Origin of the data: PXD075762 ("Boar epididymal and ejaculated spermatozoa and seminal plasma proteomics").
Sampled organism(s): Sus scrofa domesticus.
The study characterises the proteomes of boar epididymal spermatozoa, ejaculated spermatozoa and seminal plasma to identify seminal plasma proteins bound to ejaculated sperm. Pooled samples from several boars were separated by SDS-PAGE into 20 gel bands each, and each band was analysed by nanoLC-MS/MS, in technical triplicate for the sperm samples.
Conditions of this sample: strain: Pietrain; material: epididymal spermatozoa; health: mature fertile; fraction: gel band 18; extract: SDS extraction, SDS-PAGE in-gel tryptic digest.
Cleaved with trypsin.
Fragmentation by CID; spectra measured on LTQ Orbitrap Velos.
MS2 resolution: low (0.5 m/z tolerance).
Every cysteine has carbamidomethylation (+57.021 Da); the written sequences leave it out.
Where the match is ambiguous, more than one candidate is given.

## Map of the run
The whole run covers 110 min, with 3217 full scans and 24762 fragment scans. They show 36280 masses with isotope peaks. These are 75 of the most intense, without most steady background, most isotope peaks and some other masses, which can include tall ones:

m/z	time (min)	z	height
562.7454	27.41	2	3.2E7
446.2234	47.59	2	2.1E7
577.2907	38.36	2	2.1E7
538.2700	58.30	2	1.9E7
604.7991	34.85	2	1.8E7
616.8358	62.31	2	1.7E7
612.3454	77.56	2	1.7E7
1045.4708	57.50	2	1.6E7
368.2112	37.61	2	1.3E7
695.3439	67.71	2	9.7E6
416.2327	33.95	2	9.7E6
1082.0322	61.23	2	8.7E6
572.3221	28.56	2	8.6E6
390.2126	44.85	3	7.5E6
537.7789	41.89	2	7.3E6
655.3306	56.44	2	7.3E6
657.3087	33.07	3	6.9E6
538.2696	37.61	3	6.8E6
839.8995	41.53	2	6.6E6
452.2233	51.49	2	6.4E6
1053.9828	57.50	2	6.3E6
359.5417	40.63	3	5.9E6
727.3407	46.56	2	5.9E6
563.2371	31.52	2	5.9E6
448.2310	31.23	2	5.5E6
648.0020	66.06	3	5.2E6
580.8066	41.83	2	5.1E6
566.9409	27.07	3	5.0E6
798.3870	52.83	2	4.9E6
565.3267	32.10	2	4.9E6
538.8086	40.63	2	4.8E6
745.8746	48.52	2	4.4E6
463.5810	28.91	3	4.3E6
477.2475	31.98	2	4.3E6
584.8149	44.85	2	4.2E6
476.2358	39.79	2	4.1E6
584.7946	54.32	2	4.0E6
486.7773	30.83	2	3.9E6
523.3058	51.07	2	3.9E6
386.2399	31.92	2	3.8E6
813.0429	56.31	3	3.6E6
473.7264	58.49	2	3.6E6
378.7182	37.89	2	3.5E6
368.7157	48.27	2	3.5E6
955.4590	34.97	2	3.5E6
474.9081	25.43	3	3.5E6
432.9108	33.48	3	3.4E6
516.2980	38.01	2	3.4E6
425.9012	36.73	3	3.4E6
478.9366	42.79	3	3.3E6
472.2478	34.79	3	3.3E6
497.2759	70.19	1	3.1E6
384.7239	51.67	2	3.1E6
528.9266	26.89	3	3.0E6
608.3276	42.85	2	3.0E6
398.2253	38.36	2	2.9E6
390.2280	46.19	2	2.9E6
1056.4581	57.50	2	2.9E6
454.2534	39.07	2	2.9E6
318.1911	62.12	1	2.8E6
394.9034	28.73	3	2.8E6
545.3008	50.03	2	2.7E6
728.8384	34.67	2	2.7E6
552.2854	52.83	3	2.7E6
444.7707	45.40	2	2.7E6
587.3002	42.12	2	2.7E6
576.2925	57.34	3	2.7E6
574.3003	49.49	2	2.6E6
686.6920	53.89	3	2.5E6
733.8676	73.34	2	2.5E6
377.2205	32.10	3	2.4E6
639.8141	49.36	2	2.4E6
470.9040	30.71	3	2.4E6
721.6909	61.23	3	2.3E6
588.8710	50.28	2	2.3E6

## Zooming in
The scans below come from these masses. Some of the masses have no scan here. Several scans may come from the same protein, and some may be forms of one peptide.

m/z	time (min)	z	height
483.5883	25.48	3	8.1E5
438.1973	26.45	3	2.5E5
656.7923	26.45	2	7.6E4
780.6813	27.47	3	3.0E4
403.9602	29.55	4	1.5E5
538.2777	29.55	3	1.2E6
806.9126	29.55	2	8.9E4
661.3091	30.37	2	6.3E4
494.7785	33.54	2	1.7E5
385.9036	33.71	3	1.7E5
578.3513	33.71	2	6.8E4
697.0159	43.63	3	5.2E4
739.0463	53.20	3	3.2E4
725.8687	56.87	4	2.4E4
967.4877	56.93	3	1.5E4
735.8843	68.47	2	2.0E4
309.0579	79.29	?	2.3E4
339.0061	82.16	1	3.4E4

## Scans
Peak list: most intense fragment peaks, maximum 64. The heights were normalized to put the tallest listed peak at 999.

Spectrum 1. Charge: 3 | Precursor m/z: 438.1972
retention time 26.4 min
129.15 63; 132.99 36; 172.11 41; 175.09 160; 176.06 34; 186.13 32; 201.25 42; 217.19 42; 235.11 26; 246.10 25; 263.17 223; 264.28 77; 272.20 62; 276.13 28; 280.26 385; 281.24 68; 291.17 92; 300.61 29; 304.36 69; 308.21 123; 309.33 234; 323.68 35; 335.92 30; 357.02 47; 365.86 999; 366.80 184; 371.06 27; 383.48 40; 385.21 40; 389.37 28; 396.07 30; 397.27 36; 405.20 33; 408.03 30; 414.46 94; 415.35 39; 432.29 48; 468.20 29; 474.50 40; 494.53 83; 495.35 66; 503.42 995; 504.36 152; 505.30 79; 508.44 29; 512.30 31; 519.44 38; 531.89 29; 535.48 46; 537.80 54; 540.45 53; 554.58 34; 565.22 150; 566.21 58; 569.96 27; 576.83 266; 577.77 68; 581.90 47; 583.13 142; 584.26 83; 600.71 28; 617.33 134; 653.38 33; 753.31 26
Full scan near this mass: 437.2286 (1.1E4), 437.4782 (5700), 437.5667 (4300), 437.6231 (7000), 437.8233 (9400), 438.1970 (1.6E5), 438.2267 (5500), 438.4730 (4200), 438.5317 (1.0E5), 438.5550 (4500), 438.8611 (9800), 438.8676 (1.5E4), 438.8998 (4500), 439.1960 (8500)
Call: CFCDLGKQER [99%]
Ions assigned: 132.99 a1; 175.09 y1; 308.21 b2; 309.33 y5 2+; 365.86 y6 2+; 414.46 y7-H2O 2+; 468.20 b3; 503.42 y8 2+; 565.22 b4-H2O; 566.21 b4-H2O iso1; 576.83 y9 2+; 583.13 b4; 617.33 y5; 753.31 b6

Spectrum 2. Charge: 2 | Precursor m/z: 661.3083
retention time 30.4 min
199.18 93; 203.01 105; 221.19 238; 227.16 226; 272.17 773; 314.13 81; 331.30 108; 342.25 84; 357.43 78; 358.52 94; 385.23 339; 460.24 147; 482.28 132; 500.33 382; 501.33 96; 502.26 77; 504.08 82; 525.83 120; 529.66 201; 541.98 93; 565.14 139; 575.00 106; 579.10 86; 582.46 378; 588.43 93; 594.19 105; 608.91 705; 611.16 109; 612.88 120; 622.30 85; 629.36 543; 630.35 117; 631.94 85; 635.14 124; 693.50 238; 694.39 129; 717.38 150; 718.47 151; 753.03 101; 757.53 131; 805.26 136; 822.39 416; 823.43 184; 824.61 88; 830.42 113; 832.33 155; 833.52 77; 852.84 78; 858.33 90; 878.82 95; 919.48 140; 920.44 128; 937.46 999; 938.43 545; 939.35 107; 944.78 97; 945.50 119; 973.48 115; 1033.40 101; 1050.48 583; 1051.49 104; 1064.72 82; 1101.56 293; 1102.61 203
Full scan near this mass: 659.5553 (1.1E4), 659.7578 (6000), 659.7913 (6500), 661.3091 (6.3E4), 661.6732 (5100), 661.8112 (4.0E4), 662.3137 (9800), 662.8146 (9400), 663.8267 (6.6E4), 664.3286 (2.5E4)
Call: SALLDEKTDQDS [99%]
Ions assigned: 221.19 y2; 272.17 b3; 357.43 a4; 385.23 b4; 482.28 b5-H2O; 500.33 b5; 501.33 b5 iso1; 525.83 y9 2+; 565.14 y5; 582.46 y10 2+; 608.91 b11 2+ or y11-H2O 2+; 629.36 b6; 630.35 b6 iso1; 757.53 b7; 822.39 y7; 823.43 y7 iso1; 937.46 y8; 938.43 y8 iso1; 945.50 a9; 973.48 b9; 1050.48 y9; 1051.49 y9 iso1; 1101.56 b10; 1102.61 b10 iso1

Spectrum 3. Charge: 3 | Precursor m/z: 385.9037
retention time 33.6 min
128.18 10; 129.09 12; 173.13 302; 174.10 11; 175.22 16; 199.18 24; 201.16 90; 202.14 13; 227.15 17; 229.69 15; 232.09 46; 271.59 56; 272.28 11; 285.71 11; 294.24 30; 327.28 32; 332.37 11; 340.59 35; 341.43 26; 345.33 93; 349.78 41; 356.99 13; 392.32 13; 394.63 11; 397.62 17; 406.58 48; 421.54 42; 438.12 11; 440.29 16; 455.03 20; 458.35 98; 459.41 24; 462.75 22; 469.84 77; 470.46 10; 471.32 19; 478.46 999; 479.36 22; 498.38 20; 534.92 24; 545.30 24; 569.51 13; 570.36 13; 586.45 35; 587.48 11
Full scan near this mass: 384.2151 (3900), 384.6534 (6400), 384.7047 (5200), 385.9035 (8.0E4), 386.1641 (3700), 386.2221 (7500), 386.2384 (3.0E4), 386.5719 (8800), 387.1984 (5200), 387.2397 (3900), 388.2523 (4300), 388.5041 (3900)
Call: SLNRVQLLGR [99%]
Ions assigned: 173.13 a2; 201.16 b2; 232.09 y2; 327.28 y3-H2O; 345.33 y3; 349.78 b6 2+; 421.54 y7 2+; 458.35 y4; 459.41 y4 iso1; 462.75 b8 2+; 478.46 y8 2+; 534.92 y9 2+; 586.45 y5; 587.48 y5 iso1

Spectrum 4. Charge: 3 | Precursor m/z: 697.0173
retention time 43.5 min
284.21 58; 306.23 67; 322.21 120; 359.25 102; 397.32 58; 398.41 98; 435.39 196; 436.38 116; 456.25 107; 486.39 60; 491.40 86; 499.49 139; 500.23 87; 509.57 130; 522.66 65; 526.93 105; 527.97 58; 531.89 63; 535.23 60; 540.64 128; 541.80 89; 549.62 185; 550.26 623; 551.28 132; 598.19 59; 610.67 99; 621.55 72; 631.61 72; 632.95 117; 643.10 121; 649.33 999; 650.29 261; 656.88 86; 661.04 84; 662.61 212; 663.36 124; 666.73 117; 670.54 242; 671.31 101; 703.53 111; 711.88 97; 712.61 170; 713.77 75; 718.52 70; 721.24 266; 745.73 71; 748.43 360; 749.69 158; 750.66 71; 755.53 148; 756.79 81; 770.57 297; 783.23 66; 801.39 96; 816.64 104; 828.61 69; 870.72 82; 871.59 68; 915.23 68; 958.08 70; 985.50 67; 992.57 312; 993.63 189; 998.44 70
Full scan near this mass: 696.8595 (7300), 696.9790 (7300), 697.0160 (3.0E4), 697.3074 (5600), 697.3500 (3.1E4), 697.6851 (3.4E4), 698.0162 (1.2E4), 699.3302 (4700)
Call: RLQQTQN[Deamidated]QVDEVVDIM[Oxidation]R [50%] or RLQQTQNQ[Deamidated]VDEVVDIM[Oxidation]R [15%] or RLQQTQ[Deamidated]NQVDEVVDIM[Oxidation]R [10%] or RLQQ[Deamidated]TQNQVDEVVDIM[Oxidation]R [10%]
The peaks do not settle the modification site.
Ions assigned, taking the likeliest candidate: 322.21 y2; 398.41 b3; 435.39 y3; 549.62 b9 2+; 550.26 y4; 551.28 y4 iso1; 610.67 y10 2+; 649.33 y5; 650.29 y5 iso1; 711.88 b12-H2O 2+; 721.24 b12 2+; 748.43 y6; 755.53 b6; 770.57 b13 2+; 992.57 y8; 993.63 y8 iso1; 998.44 b8

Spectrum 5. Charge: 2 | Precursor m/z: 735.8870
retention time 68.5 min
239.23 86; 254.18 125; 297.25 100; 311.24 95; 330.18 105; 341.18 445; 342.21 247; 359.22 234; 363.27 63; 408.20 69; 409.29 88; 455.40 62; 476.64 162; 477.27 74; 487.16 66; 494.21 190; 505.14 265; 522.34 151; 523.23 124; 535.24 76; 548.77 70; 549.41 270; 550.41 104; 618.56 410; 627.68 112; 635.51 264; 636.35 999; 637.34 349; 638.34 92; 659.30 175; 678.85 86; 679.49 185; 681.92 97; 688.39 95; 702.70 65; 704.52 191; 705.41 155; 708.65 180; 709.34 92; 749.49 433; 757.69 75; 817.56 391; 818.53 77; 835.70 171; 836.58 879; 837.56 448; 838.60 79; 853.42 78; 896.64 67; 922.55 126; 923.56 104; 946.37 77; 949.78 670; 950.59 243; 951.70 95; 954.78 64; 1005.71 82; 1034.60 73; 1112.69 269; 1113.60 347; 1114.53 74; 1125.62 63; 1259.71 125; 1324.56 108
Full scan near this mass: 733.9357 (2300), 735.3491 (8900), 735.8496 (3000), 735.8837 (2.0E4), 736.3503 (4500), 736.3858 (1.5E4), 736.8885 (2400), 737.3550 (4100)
Call: NPFYLSLSPYAAK [99%]
Ions assigned: 341.18 b3-H2O; 359.22 b3; 522.34 b4; 549.41 y5; 550.41 y5 iso1; 635.51 b5; 636.35 y6; 637.34 y6 iso1; 704.52 b6-H2O; 749.49 y7; 817.56 b7-H2O; 836.58 y8; 837.56 y8 iso1; 922.55 b8; 949.78 y9; 950.59 y9 iso1; 1112.69 y10; 1259.71 y11

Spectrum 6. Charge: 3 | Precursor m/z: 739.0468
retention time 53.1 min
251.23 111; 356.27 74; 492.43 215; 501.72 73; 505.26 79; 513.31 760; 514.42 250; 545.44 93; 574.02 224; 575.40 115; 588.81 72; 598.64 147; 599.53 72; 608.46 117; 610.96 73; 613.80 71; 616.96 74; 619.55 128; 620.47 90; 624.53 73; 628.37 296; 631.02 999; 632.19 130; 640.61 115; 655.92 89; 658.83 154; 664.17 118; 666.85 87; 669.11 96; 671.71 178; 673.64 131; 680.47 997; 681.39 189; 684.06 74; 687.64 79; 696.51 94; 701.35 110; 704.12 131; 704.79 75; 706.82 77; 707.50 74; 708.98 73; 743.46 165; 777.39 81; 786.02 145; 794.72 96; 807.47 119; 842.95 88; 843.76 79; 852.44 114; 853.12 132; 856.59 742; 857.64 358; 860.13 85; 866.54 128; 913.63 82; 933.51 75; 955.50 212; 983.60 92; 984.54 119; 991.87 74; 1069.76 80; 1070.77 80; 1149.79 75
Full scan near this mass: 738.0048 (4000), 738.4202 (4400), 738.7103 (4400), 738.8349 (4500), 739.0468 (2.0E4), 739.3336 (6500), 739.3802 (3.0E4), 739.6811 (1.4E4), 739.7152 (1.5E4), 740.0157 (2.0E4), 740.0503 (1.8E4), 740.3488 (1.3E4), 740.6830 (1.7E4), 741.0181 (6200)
Call: LHGVRDYAAYNVLDDPQLR [99%]
Ions assigned: 251.23 b2; 492.43 b9 2+; 513.31 y4; 514.42 y4 iso1; 545.44 b5-H2O; 574.02 b10 2+; 616.96 y10 2+; 628.37 y5; 631.02 b11 2+; 655.92 y17 3+; 680.47 b12 2+; 743.46 y6; 794.72 b14 2+; 842.95 b15-H2O 2+; 856.59 y7; 857.64 y7 iso1; 955.50 y8

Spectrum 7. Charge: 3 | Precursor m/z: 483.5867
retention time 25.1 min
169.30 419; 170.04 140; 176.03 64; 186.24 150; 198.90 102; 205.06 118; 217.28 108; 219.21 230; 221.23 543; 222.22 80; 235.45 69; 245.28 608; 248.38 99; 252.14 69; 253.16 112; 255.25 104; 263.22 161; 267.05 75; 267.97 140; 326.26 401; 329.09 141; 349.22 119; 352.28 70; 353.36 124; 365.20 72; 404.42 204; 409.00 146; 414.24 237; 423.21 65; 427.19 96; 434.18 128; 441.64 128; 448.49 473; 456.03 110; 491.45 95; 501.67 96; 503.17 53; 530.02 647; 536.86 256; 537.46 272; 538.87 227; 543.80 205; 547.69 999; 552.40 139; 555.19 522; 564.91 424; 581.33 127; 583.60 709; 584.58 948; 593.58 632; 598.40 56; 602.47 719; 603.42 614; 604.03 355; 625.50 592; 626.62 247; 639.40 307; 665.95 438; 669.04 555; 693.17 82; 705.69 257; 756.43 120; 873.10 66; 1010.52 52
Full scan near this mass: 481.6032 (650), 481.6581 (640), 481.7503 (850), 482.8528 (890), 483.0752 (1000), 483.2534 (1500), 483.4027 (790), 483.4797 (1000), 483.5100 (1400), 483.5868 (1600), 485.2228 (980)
Call: no peptide assigned

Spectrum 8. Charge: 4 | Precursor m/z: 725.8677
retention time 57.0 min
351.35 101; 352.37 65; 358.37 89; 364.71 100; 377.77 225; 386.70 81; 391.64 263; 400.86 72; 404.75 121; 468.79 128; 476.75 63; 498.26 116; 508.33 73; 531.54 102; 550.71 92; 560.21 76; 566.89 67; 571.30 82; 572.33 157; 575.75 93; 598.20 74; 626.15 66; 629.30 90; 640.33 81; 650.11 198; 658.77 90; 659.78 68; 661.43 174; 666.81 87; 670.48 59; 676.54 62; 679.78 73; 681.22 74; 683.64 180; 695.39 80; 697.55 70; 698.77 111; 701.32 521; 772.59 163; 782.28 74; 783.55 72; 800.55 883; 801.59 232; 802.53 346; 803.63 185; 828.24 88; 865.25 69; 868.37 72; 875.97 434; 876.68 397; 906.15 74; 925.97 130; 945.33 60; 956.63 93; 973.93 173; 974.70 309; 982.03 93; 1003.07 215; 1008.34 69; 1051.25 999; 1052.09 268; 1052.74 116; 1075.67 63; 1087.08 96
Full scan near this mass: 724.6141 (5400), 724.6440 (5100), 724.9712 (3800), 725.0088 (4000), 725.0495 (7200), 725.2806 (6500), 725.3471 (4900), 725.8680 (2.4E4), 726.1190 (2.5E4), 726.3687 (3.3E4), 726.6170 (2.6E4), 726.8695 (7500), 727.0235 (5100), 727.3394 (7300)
Call: SREVVGTAPGPVFMDSENLVQVRPCR [90%]
Ions assigned: 400.86 b8 2+; 575.75 b12 2+; 640.33 b13-H2O 2+; 701.32 y18 3+; 772.59 b15 2+; 783.55 b8-NH3; 800.55 b8; 801.59 b8 iso1; 802.53 y13 2+; 875.97 y14 2+; 973.93 y16 2+; 1051.25 y18 2+

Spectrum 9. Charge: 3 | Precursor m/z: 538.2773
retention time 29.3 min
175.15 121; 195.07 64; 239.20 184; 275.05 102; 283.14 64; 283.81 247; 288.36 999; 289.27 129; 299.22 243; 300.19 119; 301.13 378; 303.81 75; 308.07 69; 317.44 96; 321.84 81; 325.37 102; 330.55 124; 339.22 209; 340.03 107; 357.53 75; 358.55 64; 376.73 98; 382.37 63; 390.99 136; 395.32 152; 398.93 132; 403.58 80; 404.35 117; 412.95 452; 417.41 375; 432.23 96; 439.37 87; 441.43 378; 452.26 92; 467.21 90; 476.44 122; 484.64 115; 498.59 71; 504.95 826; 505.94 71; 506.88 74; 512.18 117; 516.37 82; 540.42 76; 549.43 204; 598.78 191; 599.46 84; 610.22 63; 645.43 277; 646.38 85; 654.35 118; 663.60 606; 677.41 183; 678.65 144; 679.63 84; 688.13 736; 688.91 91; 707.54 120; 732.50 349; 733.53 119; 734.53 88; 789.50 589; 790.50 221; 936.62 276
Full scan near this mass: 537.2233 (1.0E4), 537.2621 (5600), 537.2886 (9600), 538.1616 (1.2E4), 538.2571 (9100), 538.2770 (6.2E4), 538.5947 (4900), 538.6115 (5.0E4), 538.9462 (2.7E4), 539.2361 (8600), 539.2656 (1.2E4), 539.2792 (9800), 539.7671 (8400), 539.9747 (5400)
Call: THRGPQFGSEVELR [99%]
Ions assigned: 175.15 y1; 239.20 b2; 288.36 y2; 395.32 b3 or y7 2+; 412.95 b7 2+; 417.41 y3; 441.43 b8 2+; 452.26 b4; 504.95 y13 3+; 516.37 y4; 540.42 b10-H2O 2+; 549.43 b5; 610.22 y11 2+; 645.43 y5; 646.38 y5 iso1; 663.60 b12 2+; 677.41 b6; 688.13 y12 2+; 732.50 y6; 733.53 y6 iso1; 789.50 y7; 790.50 y7 iso1; 936.62 y8

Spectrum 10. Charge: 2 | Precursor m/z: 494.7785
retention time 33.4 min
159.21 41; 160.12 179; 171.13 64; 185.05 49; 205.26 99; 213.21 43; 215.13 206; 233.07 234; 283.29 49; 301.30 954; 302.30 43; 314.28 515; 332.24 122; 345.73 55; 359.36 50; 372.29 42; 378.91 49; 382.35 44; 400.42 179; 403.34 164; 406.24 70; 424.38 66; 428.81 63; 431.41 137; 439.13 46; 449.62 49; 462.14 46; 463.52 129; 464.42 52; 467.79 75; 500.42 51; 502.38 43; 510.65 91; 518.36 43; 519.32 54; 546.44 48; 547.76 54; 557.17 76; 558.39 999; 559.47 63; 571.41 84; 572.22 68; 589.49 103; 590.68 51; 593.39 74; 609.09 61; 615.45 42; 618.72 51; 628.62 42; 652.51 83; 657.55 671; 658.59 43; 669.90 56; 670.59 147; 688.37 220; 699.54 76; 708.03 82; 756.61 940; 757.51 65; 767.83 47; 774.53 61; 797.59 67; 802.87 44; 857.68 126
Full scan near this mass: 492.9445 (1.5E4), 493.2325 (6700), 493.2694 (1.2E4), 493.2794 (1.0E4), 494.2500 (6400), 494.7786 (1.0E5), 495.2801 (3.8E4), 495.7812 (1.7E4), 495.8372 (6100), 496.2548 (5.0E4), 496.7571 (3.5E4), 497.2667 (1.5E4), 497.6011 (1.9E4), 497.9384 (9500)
Call: MTVVSAVPGK [99%]
Ions assigned: 205.26 a2; 215.13 b2-H2O; 283.29 y3-H2O; 301.30 y3; 314.28 b3-H2O; 332.24 b3; 378.91 y8 2+; 382.35 y4-H2O; 400.42 y4; 403.34 a4; 431.41 b4; 500.42 b5-H2O; 518.36 b5; 558.39 y6; 559.47 y6 iso1; 571.41 b6-H2O; 589.49 b6; 590.68 b6 iso1; 657.55 y7; 658.59 y7 iso1; 670.59 b7-H2O; 688.37 b7; 756.61 y8; 757.51 y8 iso1; 857.68 y9

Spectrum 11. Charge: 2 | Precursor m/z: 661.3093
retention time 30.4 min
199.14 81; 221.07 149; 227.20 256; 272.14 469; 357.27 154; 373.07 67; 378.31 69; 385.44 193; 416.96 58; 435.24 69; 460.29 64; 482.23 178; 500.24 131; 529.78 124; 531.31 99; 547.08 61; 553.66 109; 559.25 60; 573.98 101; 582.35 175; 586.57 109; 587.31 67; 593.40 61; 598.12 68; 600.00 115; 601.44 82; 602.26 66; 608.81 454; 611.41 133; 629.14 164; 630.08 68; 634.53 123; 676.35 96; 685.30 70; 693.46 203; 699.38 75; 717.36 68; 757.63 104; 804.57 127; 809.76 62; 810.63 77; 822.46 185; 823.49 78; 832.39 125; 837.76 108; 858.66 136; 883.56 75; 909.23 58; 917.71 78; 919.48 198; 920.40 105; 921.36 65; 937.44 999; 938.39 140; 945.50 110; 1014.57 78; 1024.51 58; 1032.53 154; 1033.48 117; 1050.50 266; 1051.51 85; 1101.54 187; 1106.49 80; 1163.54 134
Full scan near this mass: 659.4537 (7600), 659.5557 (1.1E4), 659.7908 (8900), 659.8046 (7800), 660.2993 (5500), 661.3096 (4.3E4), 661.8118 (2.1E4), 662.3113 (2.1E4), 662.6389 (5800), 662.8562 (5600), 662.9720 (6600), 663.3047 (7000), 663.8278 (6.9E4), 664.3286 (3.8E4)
Same precursor as scan 2 and at about the same time. Shared peaks include that scan's b3, b5, b10, y2, y7, y8, y9 and y10 2+.
Call: SALLDEKTDQDS [99%]
Ions assigned: 221.07 y2; 272.14 b3; 357.27 a4; 460.29 y8-H2O 2+; 482.23 b5-H2O; 500.24 b5; 582.35 y10 2+; 608.81 b11 2+ or y11-H2O 2+; 611.41 b6-H2O; 693.46 y6; 822.46 y7; 823.49 y7 iso1; 937.44 y8; 938.39 y8 iso1; 945.50 a9; 1050.50 y9; 1051.51 y9 iso1; 1101.54 b10; 1163.54 y10

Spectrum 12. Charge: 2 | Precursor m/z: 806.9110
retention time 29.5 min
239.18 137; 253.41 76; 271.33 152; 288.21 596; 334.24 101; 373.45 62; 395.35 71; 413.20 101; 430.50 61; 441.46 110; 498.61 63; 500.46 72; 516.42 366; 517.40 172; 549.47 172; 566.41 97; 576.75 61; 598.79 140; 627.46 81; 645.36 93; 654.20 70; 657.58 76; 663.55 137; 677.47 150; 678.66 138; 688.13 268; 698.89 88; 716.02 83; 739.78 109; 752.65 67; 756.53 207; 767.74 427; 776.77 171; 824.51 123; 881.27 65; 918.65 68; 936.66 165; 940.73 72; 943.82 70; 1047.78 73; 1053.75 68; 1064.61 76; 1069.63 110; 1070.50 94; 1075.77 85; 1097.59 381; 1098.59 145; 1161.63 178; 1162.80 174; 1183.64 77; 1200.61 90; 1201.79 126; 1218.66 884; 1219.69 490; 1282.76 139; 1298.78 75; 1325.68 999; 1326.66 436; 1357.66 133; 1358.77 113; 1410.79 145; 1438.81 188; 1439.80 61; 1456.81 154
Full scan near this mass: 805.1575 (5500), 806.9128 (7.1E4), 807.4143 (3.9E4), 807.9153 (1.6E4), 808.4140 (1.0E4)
The same neutral mass as scan 9, in a different charge state and at about the same time. Shared peaks include that scan's b6, b8 2+, b12 2+, y2, y4, y5, y8 and y12 2+.
Call: THRGPQFGSEVELR [99%]
Ions assigned: 239.18 b2; 271.33 y2-NH3; 288.21 y2; 441.46 b8 2+; 516.42 y4; 549.47 b5 or b10 2+; 627.46 y5-H2O; 645.36 y5; 663.55 b12 2+; 677.47 b6; 688.13 y12 2+; 756.53 y13 2+; 824.51 b7; 918.65 y8-H2O; 936.66 y8; 1064.61 y9; 1069.63 a10; 1097.59 b10; 1098.59 b10 iso1; 1161.63 y10; 1200.61 y11-H2O; 1218.66 y11; 1219.69 y11 iso1; 1325.68 b12; 1326.66 b12 iso1; 1410.79 a13; 1438.81 b13; 1439.80 b13 iso1

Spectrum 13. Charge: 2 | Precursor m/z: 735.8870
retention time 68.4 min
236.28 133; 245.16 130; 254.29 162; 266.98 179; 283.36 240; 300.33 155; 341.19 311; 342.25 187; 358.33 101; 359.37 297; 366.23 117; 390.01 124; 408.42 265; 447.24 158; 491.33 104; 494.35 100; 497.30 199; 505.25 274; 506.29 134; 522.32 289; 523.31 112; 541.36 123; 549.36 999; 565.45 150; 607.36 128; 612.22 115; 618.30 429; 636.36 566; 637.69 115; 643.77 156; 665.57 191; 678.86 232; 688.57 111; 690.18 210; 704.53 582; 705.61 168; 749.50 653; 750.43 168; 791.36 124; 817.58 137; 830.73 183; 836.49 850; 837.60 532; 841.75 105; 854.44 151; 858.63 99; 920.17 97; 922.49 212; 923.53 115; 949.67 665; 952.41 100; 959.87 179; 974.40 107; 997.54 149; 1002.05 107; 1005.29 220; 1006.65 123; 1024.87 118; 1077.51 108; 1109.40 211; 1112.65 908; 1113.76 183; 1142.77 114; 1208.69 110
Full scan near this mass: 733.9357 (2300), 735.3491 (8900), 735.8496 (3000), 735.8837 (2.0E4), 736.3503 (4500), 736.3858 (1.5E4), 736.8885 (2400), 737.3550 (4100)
Same precursor as scan 5 and at about the same time. Recurring here: that scan's b4, b8, y5, y6, y7, y8, y9 and y10.
Call: NPFYLSLSPYAAK [99%]
Ions assigned: 341.19 b3-H2O; 359.37 b3; 494.35 a4; 505.25 b4-NH3; 522.32 b4; 523.31 b4 iso1; 549.36 y5; 607.36 a5; 618.30 b5-NH3; 636.36 y6; 749.50 y7; 750.43 y7 iso1; 836.49 y8; 837.60 y8 iso1; 922.49 b8; 923.53 b8 iso1; 949.67 y9; 1112.65 y10; 1113.76 y10 iso1

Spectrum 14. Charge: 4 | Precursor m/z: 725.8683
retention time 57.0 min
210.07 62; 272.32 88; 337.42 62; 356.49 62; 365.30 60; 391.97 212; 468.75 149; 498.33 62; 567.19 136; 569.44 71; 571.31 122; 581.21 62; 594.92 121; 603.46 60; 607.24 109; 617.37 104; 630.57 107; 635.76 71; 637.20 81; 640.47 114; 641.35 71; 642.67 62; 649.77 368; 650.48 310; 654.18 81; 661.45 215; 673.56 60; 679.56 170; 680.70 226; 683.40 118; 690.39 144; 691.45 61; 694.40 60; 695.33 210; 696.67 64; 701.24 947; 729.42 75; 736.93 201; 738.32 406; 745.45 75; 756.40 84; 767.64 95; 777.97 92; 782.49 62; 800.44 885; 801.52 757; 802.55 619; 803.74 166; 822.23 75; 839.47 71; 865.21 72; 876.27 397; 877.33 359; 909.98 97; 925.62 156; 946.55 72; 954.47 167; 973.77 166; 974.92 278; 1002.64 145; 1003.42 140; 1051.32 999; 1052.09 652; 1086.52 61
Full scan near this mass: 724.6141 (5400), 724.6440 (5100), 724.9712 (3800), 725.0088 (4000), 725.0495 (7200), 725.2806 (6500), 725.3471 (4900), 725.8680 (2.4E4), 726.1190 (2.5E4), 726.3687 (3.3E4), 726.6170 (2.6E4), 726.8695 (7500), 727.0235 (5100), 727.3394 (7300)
Same precursor as scan 8 and at about the same time. Shared peaks include scan 8's b8, y14 2+, y16 2+, y18 2+ and y18 3+.
Call: SREVVGTAPGPVFMDSENLVQVRPCR [90%]
Ions assigned: 365.30 b7 2+; 617.37 y15 3+; 635.76 y10 2+; 640.47 b13-H2O 2+; 649.77 b13 2+ or y16 3+; 679.56 y11 2+; 701.24 y18 3+; 729.42 b7; 736.93 y12 2+; 782.49 b8-H2O; 800.44 b8; 876.27 y14 2+; 925.62 y15 2+; 954.47 b10; 973.77 y16 2+; 1002.64 y17 2+; 1051.32 y18 2+; 1086.52 y19 2+

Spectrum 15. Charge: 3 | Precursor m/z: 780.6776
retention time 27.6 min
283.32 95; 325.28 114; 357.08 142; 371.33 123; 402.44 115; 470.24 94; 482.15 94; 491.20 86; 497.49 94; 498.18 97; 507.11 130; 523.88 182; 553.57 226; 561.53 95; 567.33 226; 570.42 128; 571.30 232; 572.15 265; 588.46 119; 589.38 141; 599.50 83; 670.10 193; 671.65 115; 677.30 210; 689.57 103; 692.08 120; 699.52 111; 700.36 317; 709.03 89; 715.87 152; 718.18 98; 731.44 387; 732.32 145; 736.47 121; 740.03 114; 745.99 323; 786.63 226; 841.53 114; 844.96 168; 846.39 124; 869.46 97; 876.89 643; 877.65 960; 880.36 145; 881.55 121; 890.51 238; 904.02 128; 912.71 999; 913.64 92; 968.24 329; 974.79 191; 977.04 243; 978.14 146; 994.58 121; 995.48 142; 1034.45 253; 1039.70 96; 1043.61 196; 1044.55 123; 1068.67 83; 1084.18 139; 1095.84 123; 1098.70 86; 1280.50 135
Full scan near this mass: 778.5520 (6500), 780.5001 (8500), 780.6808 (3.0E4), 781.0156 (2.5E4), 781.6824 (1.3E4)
Call: SGENEAYQM[Oxidation]GDVSQKTTWHR [90%]
Ions assigned: 498.18 y3; 700.36 y5; 731.44 y12 2+; 876.89 y14 2+; 912.71 y15 2+; 977.04 y16 2+; 1034.45 y17 2+; 1043.61 y8; 1044.55 y8 iso1; 1098.70 y18 2+

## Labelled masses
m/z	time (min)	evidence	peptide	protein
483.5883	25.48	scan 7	unknown	-
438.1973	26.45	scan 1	CFCDLGKQER	Thrombospondin type 1 domain containing 8 (A0A8D0T1I1)
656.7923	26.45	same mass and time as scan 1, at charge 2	CFCDLGKQER	Thrombospondin type 1 domain containing 8 (A0A8D0T1I1)
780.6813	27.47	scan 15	SGENEAYQM[Oxidation]GDVSQKTTWHR	SSBP1
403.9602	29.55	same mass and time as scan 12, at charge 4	THRGPQFGSEVELR	ACE
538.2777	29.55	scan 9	THRGPQFGSEVELR	ACE
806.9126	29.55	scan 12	THRGPQFGSEVELR	ACE
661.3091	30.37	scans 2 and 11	SALLDEKTDQDS	GLRX5
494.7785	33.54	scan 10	MTVVSAVPGK	ACOT13
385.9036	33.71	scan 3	SLNRVQLLGR	SSBP1
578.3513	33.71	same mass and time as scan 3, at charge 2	SLNRVQLLGR	SSBP1
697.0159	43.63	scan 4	RLQQTQN[Deamidated]QVDEVVDIM[Oxidation]R (site uncertain)	VAMP3
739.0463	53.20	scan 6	LHGVRDYAAYNVLDDPQLR	GLRX5
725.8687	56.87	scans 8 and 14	SREVVGTAPGPVFMDSENLVQVRPCR	Thrombospondin type 1 domain containing 8 (A0A8D0T1I1)
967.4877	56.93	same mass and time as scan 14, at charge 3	SREVVGTAPGPVFMDSENLVQVRPCR	Thrombospondin type 1 domain containing 8 (A0A8D0T1I1)
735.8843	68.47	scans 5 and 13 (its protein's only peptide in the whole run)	NPFYLSLSPYAAK	LRP2-binding protein (A0A8D0YLV2) (rests on one peptide)
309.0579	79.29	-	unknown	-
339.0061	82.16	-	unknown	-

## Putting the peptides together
- Scans 1, 8 and 14: 2 peptides of Thrombospondin type 1 domain containing 8 (A0A8D0T1I1). These scans cover residues 65-100 of its 116 residues.
- Scans 2, 6 and 11: 2 peptides of Glutaredoxin-related protein 5, mitochondrial (GLRX5, A0A4X1SD79). These scans cover residues 76-94 and 142-153 of its 154 residues.
- Scans 3 and 15: 2 peptides of Single-stranded DNA-binding protein, mitochondrial (SSBP1, A0A8D0RKF5). These scans cover residues 29-38 and 67-86 of its 163 residues.